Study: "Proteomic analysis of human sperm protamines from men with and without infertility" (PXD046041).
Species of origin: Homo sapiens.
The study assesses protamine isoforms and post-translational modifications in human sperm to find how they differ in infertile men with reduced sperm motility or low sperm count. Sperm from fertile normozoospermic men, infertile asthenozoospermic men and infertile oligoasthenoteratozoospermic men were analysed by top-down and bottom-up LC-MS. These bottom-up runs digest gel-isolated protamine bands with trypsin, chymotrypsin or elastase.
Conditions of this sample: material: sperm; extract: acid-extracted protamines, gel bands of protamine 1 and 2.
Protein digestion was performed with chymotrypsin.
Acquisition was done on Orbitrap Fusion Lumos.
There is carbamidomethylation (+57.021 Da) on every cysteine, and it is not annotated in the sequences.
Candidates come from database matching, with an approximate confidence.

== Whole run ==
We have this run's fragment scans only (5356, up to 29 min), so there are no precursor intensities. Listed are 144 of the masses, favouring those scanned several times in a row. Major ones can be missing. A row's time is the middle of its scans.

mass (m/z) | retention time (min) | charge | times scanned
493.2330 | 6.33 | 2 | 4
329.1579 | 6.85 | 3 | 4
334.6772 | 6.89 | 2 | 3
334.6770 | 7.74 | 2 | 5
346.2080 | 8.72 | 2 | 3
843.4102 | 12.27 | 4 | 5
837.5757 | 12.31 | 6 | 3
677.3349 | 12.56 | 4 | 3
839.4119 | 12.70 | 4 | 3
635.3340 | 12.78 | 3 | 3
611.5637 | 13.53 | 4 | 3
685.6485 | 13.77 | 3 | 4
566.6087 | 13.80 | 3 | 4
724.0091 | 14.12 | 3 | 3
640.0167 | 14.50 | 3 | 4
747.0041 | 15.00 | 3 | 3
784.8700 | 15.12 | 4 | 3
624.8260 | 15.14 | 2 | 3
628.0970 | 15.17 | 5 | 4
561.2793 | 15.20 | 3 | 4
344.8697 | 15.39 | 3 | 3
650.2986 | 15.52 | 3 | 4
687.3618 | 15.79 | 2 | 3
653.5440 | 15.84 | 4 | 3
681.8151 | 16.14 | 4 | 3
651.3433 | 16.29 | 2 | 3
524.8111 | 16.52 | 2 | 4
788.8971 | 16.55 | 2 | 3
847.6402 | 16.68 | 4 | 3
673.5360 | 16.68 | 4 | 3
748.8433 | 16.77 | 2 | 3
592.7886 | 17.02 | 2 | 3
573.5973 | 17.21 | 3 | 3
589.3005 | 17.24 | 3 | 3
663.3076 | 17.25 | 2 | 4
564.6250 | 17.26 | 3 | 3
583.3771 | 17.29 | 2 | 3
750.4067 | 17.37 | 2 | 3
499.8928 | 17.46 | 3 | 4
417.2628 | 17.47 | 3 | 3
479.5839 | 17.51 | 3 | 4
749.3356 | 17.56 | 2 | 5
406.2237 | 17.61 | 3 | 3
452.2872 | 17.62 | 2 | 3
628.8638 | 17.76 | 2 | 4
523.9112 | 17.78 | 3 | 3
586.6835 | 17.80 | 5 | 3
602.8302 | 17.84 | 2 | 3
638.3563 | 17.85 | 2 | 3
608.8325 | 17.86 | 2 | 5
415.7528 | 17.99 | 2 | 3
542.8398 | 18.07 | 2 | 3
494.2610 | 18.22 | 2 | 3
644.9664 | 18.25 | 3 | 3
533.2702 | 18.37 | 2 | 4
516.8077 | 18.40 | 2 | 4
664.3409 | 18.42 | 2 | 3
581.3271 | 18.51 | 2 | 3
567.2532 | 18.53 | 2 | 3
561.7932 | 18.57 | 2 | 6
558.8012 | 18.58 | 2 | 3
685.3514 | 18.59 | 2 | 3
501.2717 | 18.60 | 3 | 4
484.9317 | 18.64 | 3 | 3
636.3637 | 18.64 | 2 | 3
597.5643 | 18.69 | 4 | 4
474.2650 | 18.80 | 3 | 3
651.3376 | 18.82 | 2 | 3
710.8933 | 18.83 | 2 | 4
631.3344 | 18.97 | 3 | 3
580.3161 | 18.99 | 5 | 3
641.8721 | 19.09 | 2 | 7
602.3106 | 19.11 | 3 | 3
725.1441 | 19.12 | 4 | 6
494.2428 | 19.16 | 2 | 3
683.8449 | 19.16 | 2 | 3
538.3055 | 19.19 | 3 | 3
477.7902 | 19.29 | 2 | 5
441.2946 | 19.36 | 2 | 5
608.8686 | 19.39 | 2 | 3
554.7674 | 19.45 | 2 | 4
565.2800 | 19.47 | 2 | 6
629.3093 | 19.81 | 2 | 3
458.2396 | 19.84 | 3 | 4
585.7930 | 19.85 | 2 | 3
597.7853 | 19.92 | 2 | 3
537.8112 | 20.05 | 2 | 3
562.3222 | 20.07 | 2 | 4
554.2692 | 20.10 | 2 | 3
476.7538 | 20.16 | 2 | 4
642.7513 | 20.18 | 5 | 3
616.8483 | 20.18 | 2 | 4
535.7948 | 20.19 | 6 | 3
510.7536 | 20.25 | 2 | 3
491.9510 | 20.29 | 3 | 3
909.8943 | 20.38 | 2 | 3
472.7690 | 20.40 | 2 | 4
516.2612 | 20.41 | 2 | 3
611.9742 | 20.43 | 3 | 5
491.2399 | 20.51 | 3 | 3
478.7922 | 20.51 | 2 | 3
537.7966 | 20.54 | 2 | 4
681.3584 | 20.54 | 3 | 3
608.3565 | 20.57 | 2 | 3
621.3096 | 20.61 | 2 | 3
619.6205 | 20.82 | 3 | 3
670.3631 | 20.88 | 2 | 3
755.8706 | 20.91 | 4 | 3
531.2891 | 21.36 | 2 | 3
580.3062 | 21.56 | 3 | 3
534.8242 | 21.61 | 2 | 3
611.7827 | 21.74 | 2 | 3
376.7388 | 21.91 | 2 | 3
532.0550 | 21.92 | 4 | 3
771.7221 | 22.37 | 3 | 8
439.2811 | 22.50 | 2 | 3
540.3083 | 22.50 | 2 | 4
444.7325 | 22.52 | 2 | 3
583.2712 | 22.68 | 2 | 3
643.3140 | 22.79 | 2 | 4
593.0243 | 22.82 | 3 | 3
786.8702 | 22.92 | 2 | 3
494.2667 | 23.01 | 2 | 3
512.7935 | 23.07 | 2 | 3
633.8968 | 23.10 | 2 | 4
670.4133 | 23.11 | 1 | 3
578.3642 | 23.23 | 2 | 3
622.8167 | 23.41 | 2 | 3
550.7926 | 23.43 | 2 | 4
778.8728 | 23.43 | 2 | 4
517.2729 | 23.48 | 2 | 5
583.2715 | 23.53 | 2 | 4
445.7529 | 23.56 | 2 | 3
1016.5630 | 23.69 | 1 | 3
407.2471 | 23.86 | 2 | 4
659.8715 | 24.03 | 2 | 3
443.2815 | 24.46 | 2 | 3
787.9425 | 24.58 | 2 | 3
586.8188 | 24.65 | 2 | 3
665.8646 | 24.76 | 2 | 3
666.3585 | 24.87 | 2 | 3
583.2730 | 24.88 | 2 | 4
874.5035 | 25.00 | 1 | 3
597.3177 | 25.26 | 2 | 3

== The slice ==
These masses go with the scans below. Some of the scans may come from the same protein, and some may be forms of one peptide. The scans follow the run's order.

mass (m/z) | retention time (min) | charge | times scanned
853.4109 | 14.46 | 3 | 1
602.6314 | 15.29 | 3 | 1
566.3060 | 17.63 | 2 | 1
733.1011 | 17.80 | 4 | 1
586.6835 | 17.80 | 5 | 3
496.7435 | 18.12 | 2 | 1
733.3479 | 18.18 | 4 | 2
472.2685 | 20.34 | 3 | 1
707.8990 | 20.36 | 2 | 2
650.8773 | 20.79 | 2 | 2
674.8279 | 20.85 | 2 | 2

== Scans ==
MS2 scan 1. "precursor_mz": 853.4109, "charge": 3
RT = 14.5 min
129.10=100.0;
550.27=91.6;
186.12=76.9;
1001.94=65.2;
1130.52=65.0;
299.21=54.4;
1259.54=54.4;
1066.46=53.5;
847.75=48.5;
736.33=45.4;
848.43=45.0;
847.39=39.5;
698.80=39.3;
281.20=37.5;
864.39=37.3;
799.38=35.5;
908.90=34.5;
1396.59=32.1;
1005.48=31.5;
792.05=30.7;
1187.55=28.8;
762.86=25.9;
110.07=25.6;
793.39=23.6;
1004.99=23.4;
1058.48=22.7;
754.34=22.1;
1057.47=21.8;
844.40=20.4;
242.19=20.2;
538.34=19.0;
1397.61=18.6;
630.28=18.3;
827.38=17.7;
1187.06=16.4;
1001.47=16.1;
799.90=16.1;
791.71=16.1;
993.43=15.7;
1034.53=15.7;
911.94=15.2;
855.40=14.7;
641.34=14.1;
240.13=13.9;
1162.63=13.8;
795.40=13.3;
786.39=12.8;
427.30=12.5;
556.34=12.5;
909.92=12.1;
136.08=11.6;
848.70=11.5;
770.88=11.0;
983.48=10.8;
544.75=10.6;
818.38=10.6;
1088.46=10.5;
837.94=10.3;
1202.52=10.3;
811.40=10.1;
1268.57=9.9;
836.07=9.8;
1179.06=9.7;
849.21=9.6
Matches:
* GKIKEWYEKHGNSHQGEPRDY - firm
Fragment ions:
| m/z | ion |
|---|---|
| 550.27 | y4 |
| 736.33 | y6 +GE |
| 864.39 | y7 +Q |
| 1088.46 | y9 +SH |
| 544.75 | y9^2 |
| 1202.52 | y10 +N |
| 1259.54 | y11 +G |
| 630.28 | y11^2 |
| 1396.59 | y12 +H |
| 698.80 | y12^2 |
| 762.86 | y13^2 +K |
| 827.38 | y14^2 +E |
| 908.90 | y15^2 +Y |
| 1001.94 | y16^2 +W |
| 1066.46 | y17^2 +E |
| 1130.52 | y18^2 +K |
| 1187.06 | y19^2 +I |
| 791.71 | y19^3 |
| 186.12 | b2 +GK |
| 299.21 | b3 +I |
| 427.30 | b4 +K |
| 556.34 | b5 +E |
| 1034.53 | b8 +WYE |
| 1162.63 | b9 +K |
| 911.94 | b15^2 |
| 1004.99 | b17^2 +GE |
| 754.34 | y13-NH3^2 |
| 818.38 | y14-H2O^2 |
| 993.43 | y16-NH3^2 |
| 1057.47 | y17-H2O^2 |
| 281.20 | b3-H2O |
| 538.34 | b5-H2O |
| 641.34 | b10-H2O^2 |
| 770.88 | b13-NH3^2 |
| 847.39 | precursor-H2O^3 |
| 847.75 | precursor-NH3^3 |
| 242.19 | KI internal |
| 110.07 | immonium H |
| 136.08 | immonium Y |
| 792.05 | y19^3 M+1 |
| 1005.48 | b17^2 M+1 |

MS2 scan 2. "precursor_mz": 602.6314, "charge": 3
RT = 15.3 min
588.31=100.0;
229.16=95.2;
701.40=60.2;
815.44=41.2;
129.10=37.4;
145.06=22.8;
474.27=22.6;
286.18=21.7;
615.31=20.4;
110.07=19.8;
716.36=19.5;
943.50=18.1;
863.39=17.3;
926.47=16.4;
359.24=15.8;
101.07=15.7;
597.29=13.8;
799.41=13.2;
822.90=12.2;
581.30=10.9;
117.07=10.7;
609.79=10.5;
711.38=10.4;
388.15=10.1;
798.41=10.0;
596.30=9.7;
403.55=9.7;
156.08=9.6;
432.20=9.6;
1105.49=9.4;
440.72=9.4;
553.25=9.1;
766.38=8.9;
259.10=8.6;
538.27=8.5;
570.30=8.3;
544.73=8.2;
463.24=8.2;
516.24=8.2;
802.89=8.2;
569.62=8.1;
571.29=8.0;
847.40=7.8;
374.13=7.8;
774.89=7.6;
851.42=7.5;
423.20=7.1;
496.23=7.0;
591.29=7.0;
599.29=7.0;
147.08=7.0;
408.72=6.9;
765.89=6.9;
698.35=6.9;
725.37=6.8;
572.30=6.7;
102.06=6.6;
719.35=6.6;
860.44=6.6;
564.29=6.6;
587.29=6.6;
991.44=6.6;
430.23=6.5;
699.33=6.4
Matches:
* SGNEKVTM[+15.9949]QNLNDRLA - firm
Fragment ions:
| m/z | ion |
|---|---|
| 359.24 | y3 +RLA |
| 474.27 | y4 +D |
| 588.31 | y5 +N |
| 701.40 | y6 +L |
| 815.44 | y7 +N |
| 943.50 | y8 +Q |
| 596.30 | y10^2 +TM[+15.9949] |
| 145.06 | b2 +SG |
| 259.10 | b3 +N |
| 388.15 | b4 +E |
| 516.24 | b5 +K |
| 615.31 | b6 +V |
| 716.36 | b7 +T |
| 863.39 | b8 +M[+15.9949] |
| 432.20 | b8^2 |
| 991.44 | b9 +Q |
| 496.23 | b9^2 |
| 1105.49 | b10 +N |
| 553.25 | b10^2 |
| 609.79 | b11^2 +L |
| 570.30 | y5-H2O |
| 571.29 | y5-NH3 |
| 798.41 | y7-NH3 |
| 926.47 | y8-NH3 |
| 463.24 | y8-H2O^2 |
| 587.29 | y10-H2O^2 |
| 765.89 | y13-NH3^2 |
| 822.90 | y14-NH3^2 |
| 851.42 | y15-NH3^2 |
| 597.29 | b6-H2O |
| 698.35 | b7-H2O |
| 699.33 | b7-NH3 |
| 423.20 | b8-H2O^2 |
| 544.73 | b10-NH3^2 |
| 117.07 | a2 |
| 101.07 | immonium Q |
| 102.06 | immonium E |
| 766.38 | y13-NH3^2 M+1 |

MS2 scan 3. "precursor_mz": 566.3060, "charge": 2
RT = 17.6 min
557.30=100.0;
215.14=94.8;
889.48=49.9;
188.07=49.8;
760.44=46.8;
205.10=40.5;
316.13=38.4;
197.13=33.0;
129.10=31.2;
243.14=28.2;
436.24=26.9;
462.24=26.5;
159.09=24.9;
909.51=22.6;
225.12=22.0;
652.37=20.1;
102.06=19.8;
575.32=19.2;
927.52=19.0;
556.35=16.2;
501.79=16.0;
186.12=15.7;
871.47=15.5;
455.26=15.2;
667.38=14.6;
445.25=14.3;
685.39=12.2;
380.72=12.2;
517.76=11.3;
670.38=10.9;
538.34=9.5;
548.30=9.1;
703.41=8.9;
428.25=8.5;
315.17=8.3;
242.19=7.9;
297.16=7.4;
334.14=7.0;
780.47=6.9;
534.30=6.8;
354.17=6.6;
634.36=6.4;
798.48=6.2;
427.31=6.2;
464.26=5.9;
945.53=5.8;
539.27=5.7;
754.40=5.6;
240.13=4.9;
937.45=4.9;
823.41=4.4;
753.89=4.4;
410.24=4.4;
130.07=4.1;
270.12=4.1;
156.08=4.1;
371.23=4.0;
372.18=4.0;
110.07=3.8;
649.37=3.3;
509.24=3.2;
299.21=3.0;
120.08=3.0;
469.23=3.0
Matches:
* ELEGKIKEW - firm
Fragment ions:
| m/z | ion |
|---|---|
| 205.10 | y1 +W |
| 334.14 | y2 +E |
| 462.24 | y3 +K |
| 575.32 | y4 +I |
| 703.41 | y5 +K |
| 760.44 | y6 +G |
| 380.72 | y6^2 |
| 889.48 | y7 +E |
| 445.25 | y7^2 |
| 501.79 | y8^2 +L |
| 243.14 | b2 +EL |
| 372.18 | b3 +E |
| 557.30 | b5 +GK |
| 670.38 | b6 +I |
| 798.48 | b7 +K |
| 927.52 | b8 +E |
| 464.26 | b8^2 |
| 316.13 | y2-H2O |
| 871.47 | y7-H2O |
| 436.24 | y7-H2O^2 |
| 225.12 | b2-H2O |
| 354.17 | b3-H2O |
| 652.37 | b6-H2O |
| 780.47 | b7-H2O |
| 909.51 | b8-H2O |
| 455.26 | b8-H2O^2 |
| 102.06 | a1 |
| 215.14 | a2 |
| 186.12 | GK internal |
| 242.19 | KI internal |
| 297.16 | EGK-H2O internal |
| 299.21 | GKI internal |
| 315.17 | EGK internal |
| 371.23 | IKE internal |
| 427.31 | GKIK internal |
| 428.25 | LEGK internal |
| 159.09 | immonium W |

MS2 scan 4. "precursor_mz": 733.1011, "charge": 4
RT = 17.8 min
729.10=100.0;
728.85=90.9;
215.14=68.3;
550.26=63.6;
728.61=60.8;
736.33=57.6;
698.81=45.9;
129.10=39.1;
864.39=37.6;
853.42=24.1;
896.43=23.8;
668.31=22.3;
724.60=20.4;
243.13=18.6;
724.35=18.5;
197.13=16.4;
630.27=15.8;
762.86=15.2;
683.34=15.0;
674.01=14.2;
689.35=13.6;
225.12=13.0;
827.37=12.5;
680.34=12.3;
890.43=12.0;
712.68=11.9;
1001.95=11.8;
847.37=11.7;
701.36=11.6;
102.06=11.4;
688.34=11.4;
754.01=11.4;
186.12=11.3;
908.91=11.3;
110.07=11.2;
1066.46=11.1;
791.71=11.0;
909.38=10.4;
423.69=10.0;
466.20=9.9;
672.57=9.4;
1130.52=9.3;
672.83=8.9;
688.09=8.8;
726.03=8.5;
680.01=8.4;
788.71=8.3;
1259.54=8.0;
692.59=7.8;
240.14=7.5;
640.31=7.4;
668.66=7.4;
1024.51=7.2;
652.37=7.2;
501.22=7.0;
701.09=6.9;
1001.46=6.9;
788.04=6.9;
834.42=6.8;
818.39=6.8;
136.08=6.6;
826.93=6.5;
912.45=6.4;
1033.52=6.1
Compared with scan 1, this peptide measures about 371.16 Da heavier. The peaks in common include scan 1's y12^2, y13^2, y14^2, y15^2, y16^2, y17^2, y18^2 and y19^3.
Matches:
* ELEGKIKEWYEKHGNSHQGEPRDY - firm
Fragment ions:
| m/z | ion |
|---|---|
| 550.26 | y4 |
| 736.33 | y6 +GE |
| 864.39 | y7 +Q |
| 1001.46 | y8 +H |
| 501.22 | y8^2 |
| 1259.54 | y11 +GNS |
| 630.27 | y11^2 |
| 698.81 | y12^2 +H |
| 466.20 | y12^3 |
| 762.86 | y13^2 +K |
| 827.37 | y14^2 +E |
| 908.91 | y15^2 +Y |
| 1001.95 | y16^2 +W |
| 1066.46 | y17^2 +E |
| 1130.52 | y18^2 +K |
| 754.01 | y18^3 |
| 791.71 | y19^3 +I |
| 834.42 | y20^3 +K |
| 853.42 | y21^3 +G |
| 640.31 | y21^4 |
| 896.43 | y22^3 +E |
| 672.57 | y22^4 |
| 243.13 | b2 +EL |
| 1033.52 | b17^2 |
| 689.35 | b17^3 |
| 847.37 | y7-NH3 |
| 423.69 | y7-H2O^2 |
| 225.12 | b2-H2O |
| 652.37 | b6-H2O |
| 826.93 | b13-H2O^2 |
| 912.45 | b15-H2O^2 |
| 1024.51 | b17-H2O^2 |
| 102.06 | a1 |
| 215.14 | a2 |
| 728.61 | precursor-H2O^4 |
| 728.85 | precursor-NH3^4 |
| 186.12 | GK internal |
| 110.07 | immonium H |
| 136.08 | immonium Y |
| 672.83 | y22^4 M+1 |
| 729.10 | precursor-NH3^4 M+1 |

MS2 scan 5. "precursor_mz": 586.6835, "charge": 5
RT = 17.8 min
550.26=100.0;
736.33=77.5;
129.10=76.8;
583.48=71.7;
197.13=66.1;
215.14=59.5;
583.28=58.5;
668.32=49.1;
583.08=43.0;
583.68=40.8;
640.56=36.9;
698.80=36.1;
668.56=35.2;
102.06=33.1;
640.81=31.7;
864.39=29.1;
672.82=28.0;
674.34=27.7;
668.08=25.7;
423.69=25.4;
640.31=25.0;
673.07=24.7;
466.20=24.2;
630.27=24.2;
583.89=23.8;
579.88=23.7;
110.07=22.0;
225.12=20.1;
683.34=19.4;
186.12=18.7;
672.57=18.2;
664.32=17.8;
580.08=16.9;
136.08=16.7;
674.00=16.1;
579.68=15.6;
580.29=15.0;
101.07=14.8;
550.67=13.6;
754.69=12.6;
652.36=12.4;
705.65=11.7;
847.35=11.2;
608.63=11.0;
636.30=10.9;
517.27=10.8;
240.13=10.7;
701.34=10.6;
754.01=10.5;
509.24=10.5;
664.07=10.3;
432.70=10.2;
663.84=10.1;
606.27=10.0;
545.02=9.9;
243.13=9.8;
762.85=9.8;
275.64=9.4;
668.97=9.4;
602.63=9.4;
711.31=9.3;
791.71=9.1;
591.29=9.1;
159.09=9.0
The same neutral mass as scan 4, in a different charge state and at about the same time. The peaks in common include that scan's y6, y7, y11^2, y12^2, y12^3, y13^2, y18^3 and y19^3.
Matches:
* ELEGKIKEWYEKHGNSHQGEPRDY - good
Fragment ions:
| m/z | ion |
|---|---|
| 550.26 | y4 |
| 275.64 | y4^2 |
| 736.33 | y6 +GE |
| 864.39 | y7 +Q |
| 432.70 | y7^2 |
| 630.27 | y11^2 |
| 698.80 | y12^2 +H |
| 466.20 | y12^3 |
| 762.85 | y13^2 +K |
| 606.27 | y15^3 +YE |
| 711.31 | y17^3 +EW |
| 754.01 | y18^3 +K |
| 791.71 | y19^3 +I |
| 243.13 | b2 +EL |
| 847.35 | y7-NH3 |
| 423.69 | y7-H2O^2 |
| 225.12 | b2-H2O |
| 652.36 | b6-H2O |
| 102.06 | a1 |
| 215.14 | a2 |
| 583.08 | precursor-H2O^5 |
| 583.28 | precursor-NH3^5 |
| 186.12 | GK internal |
| 101.07 | immonium Q |
| 110.07 | immonium H |
| 136.08 | immonium Y |
| 159.09 | immonium W |
| 583.48 | precursor-NH3^5 M+1 |
| 583.68 | precursor-NH3^5 M+2 |
| 583.89 | precursor-NH3^5 M+3 |

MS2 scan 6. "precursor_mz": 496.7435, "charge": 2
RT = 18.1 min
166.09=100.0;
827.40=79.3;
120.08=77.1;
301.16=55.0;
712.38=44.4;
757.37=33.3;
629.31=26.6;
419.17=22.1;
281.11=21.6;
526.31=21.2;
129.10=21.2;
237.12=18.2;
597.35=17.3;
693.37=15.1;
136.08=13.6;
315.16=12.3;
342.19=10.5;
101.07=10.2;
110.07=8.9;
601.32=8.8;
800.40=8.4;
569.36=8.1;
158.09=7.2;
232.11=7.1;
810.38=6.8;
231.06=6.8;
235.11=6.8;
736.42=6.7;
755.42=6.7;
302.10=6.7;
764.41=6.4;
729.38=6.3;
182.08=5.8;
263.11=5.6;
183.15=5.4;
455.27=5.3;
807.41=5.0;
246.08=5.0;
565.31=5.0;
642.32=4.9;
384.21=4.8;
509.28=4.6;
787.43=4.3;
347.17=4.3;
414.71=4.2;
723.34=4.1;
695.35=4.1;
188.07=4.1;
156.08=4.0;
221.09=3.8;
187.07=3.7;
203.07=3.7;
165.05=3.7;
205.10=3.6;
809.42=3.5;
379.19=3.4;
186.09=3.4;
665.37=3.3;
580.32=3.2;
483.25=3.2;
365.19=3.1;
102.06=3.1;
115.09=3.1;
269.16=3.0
Matches:
* NARLAADDF - firm
Fragment ions:
| m/z | ion |
|---|---|
| 166.09 | y1 +F |
| 281.11 | y2 +D |
| 807.41 | y7 |
| 186.09 | b2 +NA |
| 342.19 | b3 +R |
| 455.27 | b4 +L |
| 526.31 | b5 +A |
| 597.35 | b6 +A |
| 712.38 | b7 +D |
| 827.40 | b8 +D |
| 263.11 | y2-H2O |
| 509.28 | b5-NH3 |
| 695.35 | b7-NH3 |
| 810.38 | b8-NH3 |
| 158.09 | a2 |
| 569.36 | a6 |
| 187.07 | AD internal |
| 203.07 | DD-CO internal |
| 231.06 | DD internal |
| 302.10 | ADD internal |
| 120.08 | immonium F |

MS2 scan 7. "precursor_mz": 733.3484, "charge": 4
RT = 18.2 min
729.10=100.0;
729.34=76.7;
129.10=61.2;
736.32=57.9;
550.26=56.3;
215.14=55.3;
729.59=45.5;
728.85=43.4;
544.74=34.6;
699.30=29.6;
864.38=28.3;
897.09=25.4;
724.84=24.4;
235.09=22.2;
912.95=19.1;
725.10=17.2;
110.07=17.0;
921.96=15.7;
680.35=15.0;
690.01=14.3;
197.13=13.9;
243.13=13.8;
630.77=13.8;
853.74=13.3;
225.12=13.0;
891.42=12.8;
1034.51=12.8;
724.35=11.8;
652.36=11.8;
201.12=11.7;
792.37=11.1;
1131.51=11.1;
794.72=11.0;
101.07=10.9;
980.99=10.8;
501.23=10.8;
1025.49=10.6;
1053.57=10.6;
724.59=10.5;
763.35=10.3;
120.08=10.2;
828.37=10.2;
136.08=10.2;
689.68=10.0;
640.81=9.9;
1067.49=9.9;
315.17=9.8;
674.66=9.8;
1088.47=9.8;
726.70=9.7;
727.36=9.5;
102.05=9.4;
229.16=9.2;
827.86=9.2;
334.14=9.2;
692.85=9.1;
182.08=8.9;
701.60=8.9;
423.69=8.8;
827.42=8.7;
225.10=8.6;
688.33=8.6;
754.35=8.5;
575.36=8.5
Against scan 5, this peptide measures about 0.98 Da heavier. The peaks in common include that scan's b2, y4, y6 and y7. Shifted by that mass, divided by the ion's charge: that scan's y11^2 to 630.77, y12^2 to 699.30, y13^2 to 763.35, y18^3 to 754.35.
Matches:
* ELEGKIKEWYEKHGN[+0.9840]SHQGEPRDY - firm
Fragment ions:
| m/z | ion |
|---|---|
| 182.08 | y1 +Y |
| 550.26 | y4 +PRD |
| 736.32 | y6 +GE |
| 864.38 | y7 +Q |
| 501.23 | y8^2 +H |
| 1088.47 | y9 +S |
| 544.74 | y9^2 |
| 630.77 | y11^2 +GN[+0.9840] |
| 699.30 | y12^2 +H |
| 763.35 | y13^2 +K |
| 827.86 | y14^2 +E |
| 754.35 | y18^3 |
| 853.74 | y21^3 +GKI |
| 243.13 | b2 +EL |
| 921.96 | b15^2 |
| 689.68 | b17^3 +SH |
| 423.69 | y7-H2O^2 |
| 225.12 | b2-H2O |
| 652.36 | b6-H2O |
| 827.42 | b13-NH3^2 |
| 912.95 | b15-H2O^2 |
| 1025.49 | b17-NH3^2 |
| 102.05 | a1 |
| 215.14 | a2 |
| 728.85 | precursor-H2O^4 |
| 729.10 | precursor-NH3^4 |
| 225.10 | SH internal |
| 315.17 | EGK internal |
| 101.07 | immonium Q |
| 110.07 | immonium H |
| 136.08 | immonium Y |
| 690.01 | b17^3 M+1 |
| 729.34 | precursor-NH3^4 M+1 |
| 729.59 | precursor-NH3^4 M+2 |
| 828.37 | y14^2 M+1 |

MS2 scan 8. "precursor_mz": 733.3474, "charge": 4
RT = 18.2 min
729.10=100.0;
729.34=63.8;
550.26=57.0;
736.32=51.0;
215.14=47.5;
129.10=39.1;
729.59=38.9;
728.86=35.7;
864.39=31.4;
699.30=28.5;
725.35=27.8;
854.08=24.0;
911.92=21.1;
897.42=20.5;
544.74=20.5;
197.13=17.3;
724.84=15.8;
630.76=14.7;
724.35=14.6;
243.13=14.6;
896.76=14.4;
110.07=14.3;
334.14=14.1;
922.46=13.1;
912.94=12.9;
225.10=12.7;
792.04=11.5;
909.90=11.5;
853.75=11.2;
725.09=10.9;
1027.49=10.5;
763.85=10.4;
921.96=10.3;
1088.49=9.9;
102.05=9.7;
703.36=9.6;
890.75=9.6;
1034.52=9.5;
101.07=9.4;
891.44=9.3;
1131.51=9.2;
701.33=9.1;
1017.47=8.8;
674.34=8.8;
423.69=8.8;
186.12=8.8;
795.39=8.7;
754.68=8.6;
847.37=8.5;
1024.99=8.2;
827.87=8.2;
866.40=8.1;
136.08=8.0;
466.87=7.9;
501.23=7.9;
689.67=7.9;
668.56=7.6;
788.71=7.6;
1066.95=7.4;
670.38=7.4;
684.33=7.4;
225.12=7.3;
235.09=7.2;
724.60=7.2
The same precursor as scan 7 and at about the same time. The peaks in common include that scan's y7, y8^2, y9, y9^2, y11^2, y12^2, y14^2 and y21^3.
Matches:
* ELEGKIKEWYEKHGN[+0.9840]SHQGEPRDY - good
Fragment ions:
| m/z | ion |
|---|---|
| 550.26 | y4 |
| 736.32 | y6 +GE |
| 864.39 | y7 +Q |
| 501.23 | y8^2 +H |
| 1088.49 | y9 +S |
| 544.74 | y9^2 |
| 630.76 | y11^2 +GN[+0.9840] |
| 699.30 | y12^2 +H |
| 827.87 | y14^2 +EK |
| 1066.95 | y17^2 +EWY |
| 792.04 | y19^3 +IK |
| 853.75 | y21^3 +GK |
| 896.76 | y22^3 +E |
| 243.13 | b2 +EL |
| 670.38 | b6 |
| 703.36 | b11^2 |
| 921.96 | b15^2 |
| 689.67 | b17^3 +SH |
| 847.37 | y7-NH3 |
| 423.69 | y7-H2O^2 |
| 225.12 | b2-H2O |
| 912.94 | b15-H2O^2 |
| 1024.99 | b17-H2O^2 |
| 102.05 | a1 |
| 215.14 | a2 |
| 728.86 | precursor-H2O^4 |
| 729.10 | precursor-NH3^4 |
| 186.12 | GK internal |
| 225.10 | SH internal |
| 101.07 | immonium Q |
| 110.07 | immonium H |
| 136.08 | immonium Y |
| 729.34 | precursor-NH3^4 M+1 |
| 729.59 | precursor-NH3^4 M+2 |
| 854.08 | y21^3 M+1 |
| 922.46 | b15^2 M+1 |

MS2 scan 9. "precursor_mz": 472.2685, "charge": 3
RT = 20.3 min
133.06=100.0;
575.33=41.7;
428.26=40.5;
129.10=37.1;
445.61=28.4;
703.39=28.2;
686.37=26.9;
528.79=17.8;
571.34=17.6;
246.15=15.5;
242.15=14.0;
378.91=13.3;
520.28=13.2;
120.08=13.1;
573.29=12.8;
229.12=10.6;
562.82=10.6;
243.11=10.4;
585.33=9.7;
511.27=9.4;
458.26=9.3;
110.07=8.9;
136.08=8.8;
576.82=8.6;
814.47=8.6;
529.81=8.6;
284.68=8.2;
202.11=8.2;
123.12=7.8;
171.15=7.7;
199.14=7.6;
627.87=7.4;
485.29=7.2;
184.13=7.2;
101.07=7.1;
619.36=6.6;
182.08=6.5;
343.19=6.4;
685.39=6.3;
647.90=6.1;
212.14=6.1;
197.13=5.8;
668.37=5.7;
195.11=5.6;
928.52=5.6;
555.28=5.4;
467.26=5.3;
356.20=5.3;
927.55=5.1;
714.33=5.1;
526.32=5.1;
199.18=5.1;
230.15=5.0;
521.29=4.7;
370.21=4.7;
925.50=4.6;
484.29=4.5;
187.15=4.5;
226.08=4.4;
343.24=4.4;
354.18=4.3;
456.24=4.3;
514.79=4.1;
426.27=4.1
Matches:
* KTIDDLKNQILN - firm
Fragment ions:
| m/z | ion |
|---|---|
| 133.06 | y1 +N |
| 246.15 | y2 +L |
| 230.15 | b2 +KT |
| 343.24 | b3 +I |
| 458.26 | b4 +D |
| 573.29 | b5 +D |
| 686.37 | b6 +L |
| 814.47 | b7 +K |
| 928.52 | b8 +N |
| 528.79 | b9^2 +Q |
| 585.33 | b10^2 +I |
| 229.12 | y2-NH3 |
| 212.14 | b2-H2O |
| 555.28 | b5-H2O |
| 668.37 | b6-H2O |
| 456.24 | b8-NH3^2 |
| 520.28 | b9-NH3^2 |
| 576.82 | b10-NH3^2 |
| 356.20 | NQI internal |
| 484.29 | LKNQ internal |
| 101.07 | immonium Q |

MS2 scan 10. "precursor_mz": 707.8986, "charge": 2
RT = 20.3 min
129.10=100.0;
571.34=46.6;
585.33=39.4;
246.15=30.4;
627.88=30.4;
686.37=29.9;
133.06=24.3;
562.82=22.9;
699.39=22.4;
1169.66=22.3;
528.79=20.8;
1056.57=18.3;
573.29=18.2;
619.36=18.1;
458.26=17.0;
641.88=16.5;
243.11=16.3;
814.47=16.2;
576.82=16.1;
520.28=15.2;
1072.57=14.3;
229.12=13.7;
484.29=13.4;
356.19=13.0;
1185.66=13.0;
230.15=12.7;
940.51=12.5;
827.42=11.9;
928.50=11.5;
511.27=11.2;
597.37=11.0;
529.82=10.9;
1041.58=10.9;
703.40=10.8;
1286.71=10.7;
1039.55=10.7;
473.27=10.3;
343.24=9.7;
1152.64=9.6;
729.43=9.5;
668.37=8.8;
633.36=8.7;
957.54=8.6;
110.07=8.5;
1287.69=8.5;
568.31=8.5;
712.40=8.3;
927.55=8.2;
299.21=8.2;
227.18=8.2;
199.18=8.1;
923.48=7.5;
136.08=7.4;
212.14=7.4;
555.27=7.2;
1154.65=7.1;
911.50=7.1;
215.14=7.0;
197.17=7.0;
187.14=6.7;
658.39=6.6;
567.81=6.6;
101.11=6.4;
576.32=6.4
Same neutral mass as scan 9, at another charge and at about the same time. The peaks in common include that scan's b5, b6, b7, b8, b9^2, b10^2, y1 and y2.
Matches:
* KTIDDLKNQILN - firm
Fragment ions:
| m/z | ion |
|---|---|
| 133.06 | y1 +N |
| 246.15 | y2 +L |
| 729.43 | y6 |
| 957.54 | y8 +DL |
| 1072.57 | y9 +D |
| 1185.66 | y10 +I |
| 1286.71 | y11 +T |
| 230.15 | b2 +KT |
| 343.24 | b3 +I |
| 458.26 | b4 +D |
| 573.29 | b5 +D |
| 686.37 | b6 +L |
| 814.47 | b7 +K |
| 928.50 | b8 +N |
| 1056.57 | b9 +Q |
| 528.79 | b9^2 |
| 1169.66 | b10 +I |
| 585.33 | b10^2 |
| 641.88 | b11^2 +L |
| 229.12 | y2-NH3 |
| 712.40 | y6-NH3 |
| 940.51 | y8-NH3 |
| 212.14 | b2-H2O |
| 668.37 | b6-H2O |
| 911.50 | b8-NH3 |
| 1039.55 | b9-NH3 |
| 520.28 | b9-NH3^2 |
| 1152.64 | b10-NH3 |
| 576.32 | b10-H2O^2 |
| 576.82 | b10-NH3^2 |
| 633.36 | b11-NH3^2 |
| 101.11 | a1 |
| 699.39 | precursor-NH3^2 |
| 187.14 | TI-CO internal |
| 199.18 | IL-CO internal |
| 215.14 | TI internal |
| 227.18 | IL internal |
| 243.11 | NQ internal |
| 356.19 | NQI internal |
| 484.29 | LKNQ internal |

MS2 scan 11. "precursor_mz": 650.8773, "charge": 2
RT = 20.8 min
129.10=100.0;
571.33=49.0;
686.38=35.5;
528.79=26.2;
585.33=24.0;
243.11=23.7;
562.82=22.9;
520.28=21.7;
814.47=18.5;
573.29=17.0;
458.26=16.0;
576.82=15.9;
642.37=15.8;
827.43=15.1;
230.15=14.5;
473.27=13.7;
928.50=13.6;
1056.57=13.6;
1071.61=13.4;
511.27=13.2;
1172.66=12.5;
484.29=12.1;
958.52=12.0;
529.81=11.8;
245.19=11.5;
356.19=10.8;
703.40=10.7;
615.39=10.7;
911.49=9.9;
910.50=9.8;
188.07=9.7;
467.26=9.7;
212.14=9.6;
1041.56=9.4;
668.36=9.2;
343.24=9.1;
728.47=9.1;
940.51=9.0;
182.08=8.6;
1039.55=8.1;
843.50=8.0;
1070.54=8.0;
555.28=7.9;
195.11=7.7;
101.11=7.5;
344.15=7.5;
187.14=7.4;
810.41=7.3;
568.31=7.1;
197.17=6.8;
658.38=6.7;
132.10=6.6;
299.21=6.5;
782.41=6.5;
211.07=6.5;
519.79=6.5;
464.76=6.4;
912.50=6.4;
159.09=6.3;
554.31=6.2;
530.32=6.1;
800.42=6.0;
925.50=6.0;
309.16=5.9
Against scan 10, this peptide measures about 114.04 Da lighter. Recurring here: scan 10's b3, b4, b5, b6, b7, b9, b9^2 and b10^2. Moved by the same mass: that scan's y2 to 132.10 (y1 here), y6 to 615.39 (y5 here), y8 to 843.50 (y7 here), y9 to 958.52 (y8 here), y10 to 1071.61 (y9 here).
Matches:
* KTIDDLKNQIL - firm
Fragment ions:
| m/z | ion |
|---|---|
| 132.10 | y1 +L |
| 245.19 | y2 +I |
| 615.39 | y5 +KNQ |
| 728.47 | y6 +L |
| 843.50 | y7 +D |
| 958.52 | y8 +D |
| 1071.61 | y9 +I |
| 1172.66 | y10 +T |
| 230.15 | b2 +KT |
| 343.24 | b3 +I |
| 458.26 | b4 +D |
| 573.29 | b5 +D |
| 686.38 | b6 +L |
| 814.47 | b7 +K |
| 464.76 | b8^2 +N |
| 1056.57 | b9 +Q |
| 528.79 | b9^2 |
| 585.33 | b10^2 +I |
| 940.51 | y8-H2O |
| 212.14 | b2-H2O |
| 555.28 | b5-H2O |
| 668.36 | b6-H2O |
| 910.50 | b8-H2O |
| 911.49 | b8-NH3 |
| 1039.55 | b9-NH3 |
| 519.79 | b9-H2O^2 |
| 520.28 | b9-NH3^2 |
| 576.82 | b10-NH3^2 |
| 101.11 | a1 |
| 658.38 | a6 |
| 642.37 | precursor-NH3^2 |
| 243.11 | NQ internal |
| 344.15 | IDD internal |
| 356.19 | NQI internal |
| 484.29 | LKNQ internal |

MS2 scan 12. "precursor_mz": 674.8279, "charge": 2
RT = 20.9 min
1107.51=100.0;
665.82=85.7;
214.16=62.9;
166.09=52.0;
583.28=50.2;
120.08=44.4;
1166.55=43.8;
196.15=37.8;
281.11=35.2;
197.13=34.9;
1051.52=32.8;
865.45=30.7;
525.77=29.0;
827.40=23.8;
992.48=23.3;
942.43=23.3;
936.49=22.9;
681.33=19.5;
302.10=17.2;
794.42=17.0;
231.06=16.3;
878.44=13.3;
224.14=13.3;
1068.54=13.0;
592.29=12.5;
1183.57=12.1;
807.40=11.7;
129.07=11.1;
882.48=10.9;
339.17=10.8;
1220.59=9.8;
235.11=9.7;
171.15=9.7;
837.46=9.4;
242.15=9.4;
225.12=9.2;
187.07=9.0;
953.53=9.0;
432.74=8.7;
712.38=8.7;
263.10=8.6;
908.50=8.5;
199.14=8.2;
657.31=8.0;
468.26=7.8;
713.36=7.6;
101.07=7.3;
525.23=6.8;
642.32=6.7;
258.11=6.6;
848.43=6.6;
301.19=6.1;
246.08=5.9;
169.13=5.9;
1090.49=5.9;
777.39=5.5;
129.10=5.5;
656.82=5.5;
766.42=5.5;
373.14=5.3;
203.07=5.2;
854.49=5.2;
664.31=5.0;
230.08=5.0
Against scan 6, the neutral mass is about 356.17 Da heavier. Shared peaks include that scan's y1, y2 and y7. Moved by the same mass: scan 6's b5 to 882.48 (b8 here), b7 to 1068.54 (b10 here), b8 to 1183.57 (b11 here).
Matches:
* QIDNARLAADDF - firm
Fragment ions:
| m/z | ion |
|---|---|
| 166.09 | y1 +F |
| 281.11 | y2 +D |
| 807.40 | y7 |
| 878.44 | y8 +A |
| 992.48 | y9 +N |
| 1107.51 | y10 +D |
| 1220.59 | y11 +I |
| 242.15 | b2 +QI |
| 882.48 | b8 |
| 1068.54 | b10 +AD |
| 1183.57 | b11 +D |
| 592.29 | b11^2 |
| 263.10 | y2-H2O |
| 1090.49 | y10-NH3 |
| 224.14 | b2-H2O |
| 225.12 | b2-NH3 |
| 339.17 | b3-H2O |
| 525.23 | b5-NH3 |
| 681.33 | b6-NH3 |
| 794.42 | b7-NH3 |
| 865.45 | b8-NH3 |
| 432.74 | b8-H2O^2 |
| 936.49 | b9-NH3 |
| 468.26 | b9-H2O^2 |
| 1051.52 | b10-NH3 |
| 525.77 | b10-H2O^2 |
| 1166.55 | b11-NH3 |
| 583.28 | b11-H2O^2 |
| 101.07 | a1 |
| 214.16 | a2 |
| 854.49 | a8 |
| 665.82 | precursor-H2O^2 |
| 187.07 | AD internal |
| 203.07 | DD-CO internal |
| 230.08 | DN internal |
| 231.06 | DD internal |
| 258.11 | AAD internal |
| 302.10 | ADD internal |
| 373.14 | AADD internal |
| 120.08 | immonium F |

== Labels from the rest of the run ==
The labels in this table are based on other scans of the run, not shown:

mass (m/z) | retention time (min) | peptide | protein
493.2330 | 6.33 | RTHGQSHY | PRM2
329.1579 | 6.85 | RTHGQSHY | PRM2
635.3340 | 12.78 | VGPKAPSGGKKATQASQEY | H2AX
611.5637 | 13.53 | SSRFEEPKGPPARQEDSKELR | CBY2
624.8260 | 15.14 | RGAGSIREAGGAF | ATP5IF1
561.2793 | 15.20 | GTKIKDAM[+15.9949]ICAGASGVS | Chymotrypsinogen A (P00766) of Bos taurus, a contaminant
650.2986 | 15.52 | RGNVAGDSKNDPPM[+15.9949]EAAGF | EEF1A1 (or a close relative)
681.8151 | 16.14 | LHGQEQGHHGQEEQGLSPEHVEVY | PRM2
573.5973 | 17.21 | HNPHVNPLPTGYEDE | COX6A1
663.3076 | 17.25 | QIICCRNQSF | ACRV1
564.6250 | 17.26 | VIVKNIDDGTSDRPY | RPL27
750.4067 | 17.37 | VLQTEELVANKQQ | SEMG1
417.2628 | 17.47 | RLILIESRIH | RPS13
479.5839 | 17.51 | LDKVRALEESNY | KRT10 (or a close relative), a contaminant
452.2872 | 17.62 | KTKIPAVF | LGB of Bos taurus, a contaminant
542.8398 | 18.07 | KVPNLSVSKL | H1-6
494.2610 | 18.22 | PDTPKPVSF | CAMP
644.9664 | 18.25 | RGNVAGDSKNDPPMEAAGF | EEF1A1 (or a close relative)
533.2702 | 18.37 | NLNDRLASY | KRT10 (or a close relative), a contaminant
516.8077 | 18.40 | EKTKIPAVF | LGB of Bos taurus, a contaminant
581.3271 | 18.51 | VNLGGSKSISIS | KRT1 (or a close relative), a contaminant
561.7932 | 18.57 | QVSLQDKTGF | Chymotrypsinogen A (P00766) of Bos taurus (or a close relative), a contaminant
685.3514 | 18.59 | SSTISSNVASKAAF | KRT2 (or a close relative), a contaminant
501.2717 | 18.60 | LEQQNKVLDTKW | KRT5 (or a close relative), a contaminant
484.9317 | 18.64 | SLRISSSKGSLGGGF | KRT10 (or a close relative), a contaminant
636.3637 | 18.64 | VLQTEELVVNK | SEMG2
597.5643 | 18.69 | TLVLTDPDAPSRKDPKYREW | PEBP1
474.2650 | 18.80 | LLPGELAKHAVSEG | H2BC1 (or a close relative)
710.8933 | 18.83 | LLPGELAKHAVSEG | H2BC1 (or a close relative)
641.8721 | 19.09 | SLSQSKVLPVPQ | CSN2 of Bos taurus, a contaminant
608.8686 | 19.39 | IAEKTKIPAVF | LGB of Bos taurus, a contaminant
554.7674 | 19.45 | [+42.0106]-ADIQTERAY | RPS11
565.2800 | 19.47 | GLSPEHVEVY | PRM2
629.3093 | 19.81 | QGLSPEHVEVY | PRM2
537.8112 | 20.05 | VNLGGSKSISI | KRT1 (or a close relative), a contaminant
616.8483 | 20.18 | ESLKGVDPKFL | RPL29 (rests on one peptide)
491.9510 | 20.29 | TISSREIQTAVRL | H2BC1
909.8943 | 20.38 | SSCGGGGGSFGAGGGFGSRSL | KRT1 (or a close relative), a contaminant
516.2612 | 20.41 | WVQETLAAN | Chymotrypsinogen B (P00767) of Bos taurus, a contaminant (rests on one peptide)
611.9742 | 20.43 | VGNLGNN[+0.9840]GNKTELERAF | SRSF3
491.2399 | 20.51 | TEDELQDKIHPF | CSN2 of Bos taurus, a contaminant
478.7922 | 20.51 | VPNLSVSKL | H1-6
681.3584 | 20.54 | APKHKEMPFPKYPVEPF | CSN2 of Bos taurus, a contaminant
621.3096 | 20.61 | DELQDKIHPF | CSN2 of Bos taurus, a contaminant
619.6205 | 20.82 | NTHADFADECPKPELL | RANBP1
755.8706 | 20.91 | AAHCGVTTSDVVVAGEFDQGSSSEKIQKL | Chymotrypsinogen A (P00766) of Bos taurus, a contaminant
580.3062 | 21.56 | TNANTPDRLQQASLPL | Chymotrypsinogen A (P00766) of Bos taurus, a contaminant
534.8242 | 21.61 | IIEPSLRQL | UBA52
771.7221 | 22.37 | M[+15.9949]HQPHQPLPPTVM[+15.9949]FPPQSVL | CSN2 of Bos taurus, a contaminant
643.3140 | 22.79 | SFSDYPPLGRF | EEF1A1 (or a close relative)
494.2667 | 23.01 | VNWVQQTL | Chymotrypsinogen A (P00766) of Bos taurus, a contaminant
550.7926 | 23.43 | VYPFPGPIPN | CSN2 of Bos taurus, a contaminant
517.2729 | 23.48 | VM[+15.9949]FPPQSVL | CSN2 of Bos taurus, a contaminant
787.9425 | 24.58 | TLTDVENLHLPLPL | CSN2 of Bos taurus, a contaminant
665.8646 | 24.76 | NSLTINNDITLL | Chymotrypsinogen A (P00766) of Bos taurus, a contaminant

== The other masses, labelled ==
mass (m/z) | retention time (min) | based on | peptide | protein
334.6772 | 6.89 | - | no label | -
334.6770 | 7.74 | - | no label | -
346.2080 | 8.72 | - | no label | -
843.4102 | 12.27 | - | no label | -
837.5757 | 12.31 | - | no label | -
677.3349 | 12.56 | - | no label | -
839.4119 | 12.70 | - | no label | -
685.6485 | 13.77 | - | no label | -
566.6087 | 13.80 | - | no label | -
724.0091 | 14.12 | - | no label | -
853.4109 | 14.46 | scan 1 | GKIKEWYEKHGNSHQGEPRDY | KRT10 (or a close relative), a contaminant
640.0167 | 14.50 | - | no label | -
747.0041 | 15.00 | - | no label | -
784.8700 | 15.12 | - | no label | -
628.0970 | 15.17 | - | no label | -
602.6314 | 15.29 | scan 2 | SGNEKVTM[+15.9949]QNLNDRLA | KRT10 (or a close relative), a contaminant
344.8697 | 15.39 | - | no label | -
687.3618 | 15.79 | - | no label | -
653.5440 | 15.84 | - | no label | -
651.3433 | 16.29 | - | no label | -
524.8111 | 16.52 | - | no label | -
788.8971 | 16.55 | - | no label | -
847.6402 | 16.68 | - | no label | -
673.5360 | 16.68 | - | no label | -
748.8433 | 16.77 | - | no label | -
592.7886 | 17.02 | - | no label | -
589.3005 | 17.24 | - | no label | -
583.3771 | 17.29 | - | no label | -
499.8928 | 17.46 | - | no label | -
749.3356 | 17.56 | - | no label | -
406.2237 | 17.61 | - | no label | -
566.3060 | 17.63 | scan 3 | ELEGKIKEW | KRT10 (or a close relative), a contaminant
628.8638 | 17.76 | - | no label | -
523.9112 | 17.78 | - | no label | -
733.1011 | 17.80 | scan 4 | ELEGKIKEWYEKHGNSHQGEPRDY | KRT10 (or a close relative), a contaminant
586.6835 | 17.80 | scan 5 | ELEGKIKEWYEKHGNSHQGEPRDY | KRT10 (or a close relative), a contaminant
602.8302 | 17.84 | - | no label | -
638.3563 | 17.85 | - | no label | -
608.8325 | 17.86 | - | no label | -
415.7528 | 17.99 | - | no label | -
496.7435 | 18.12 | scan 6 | NARLAADDF | KRT10 (or a close relative), a contaminant
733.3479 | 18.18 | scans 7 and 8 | ELEGKIKEWYEKHGN[+0.9840]SHQGEPRDY | KRT10 (or a close relative), a contaminant
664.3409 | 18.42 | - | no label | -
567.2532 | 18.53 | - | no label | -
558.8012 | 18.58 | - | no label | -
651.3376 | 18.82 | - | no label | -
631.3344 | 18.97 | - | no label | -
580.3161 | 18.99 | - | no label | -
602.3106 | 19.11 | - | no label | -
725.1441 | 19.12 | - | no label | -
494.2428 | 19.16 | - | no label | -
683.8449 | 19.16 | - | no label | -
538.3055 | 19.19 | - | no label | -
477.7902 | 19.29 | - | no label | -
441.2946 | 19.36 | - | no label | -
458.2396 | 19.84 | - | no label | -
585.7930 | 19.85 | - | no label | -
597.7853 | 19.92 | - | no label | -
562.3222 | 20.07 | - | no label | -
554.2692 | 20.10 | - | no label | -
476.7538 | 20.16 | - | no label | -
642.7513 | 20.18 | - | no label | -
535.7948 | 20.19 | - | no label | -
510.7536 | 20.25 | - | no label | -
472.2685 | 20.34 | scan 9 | KTIDDLKNQILN | KRT10 (or a close relative), a contaminant
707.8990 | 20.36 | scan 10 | KTIDDLKNQILN | KRT10 (or a close relative), a contaminant
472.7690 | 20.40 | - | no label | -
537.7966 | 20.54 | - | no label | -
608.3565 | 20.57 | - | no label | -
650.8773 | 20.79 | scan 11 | KTIDDLKNQIL | KRT10 (or a close relative), a contaminant
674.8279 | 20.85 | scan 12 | QIDNARLAADDF | KRT10 (or a close relative), a contaminant
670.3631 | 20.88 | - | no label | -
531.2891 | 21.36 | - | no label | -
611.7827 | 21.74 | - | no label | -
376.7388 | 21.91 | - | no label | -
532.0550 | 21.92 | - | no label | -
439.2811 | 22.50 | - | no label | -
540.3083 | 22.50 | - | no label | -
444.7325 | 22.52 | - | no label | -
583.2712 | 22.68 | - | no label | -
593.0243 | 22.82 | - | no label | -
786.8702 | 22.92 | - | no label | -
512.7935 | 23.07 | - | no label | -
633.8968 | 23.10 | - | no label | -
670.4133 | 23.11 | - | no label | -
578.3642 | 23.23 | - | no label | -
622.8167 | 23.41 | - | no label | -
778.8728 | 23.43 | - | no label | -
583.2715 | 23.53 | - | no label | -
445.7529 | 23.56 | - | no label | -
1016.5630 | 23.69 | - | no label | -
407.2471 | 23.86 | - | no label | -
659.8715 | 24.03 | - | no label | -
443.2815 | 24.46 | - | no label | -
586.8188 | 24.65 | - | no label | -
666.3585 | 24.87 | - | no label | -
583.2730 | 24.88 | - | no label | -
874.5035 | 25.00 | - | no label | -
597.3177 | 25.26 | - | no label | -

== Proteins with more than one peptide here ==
- Scans 1, 2, 3, 4, 5, 6, 7, 8, 9, 10, 11 and 12: 8 peptides of Keratin, type I cytoskeletal 10 (KRT10, P13645), a common contaminant. These scans cover residues 143-158, 173-196, 201-212 and 223-234 of its 584 residues. 3 of the peptides could also come from a close relative.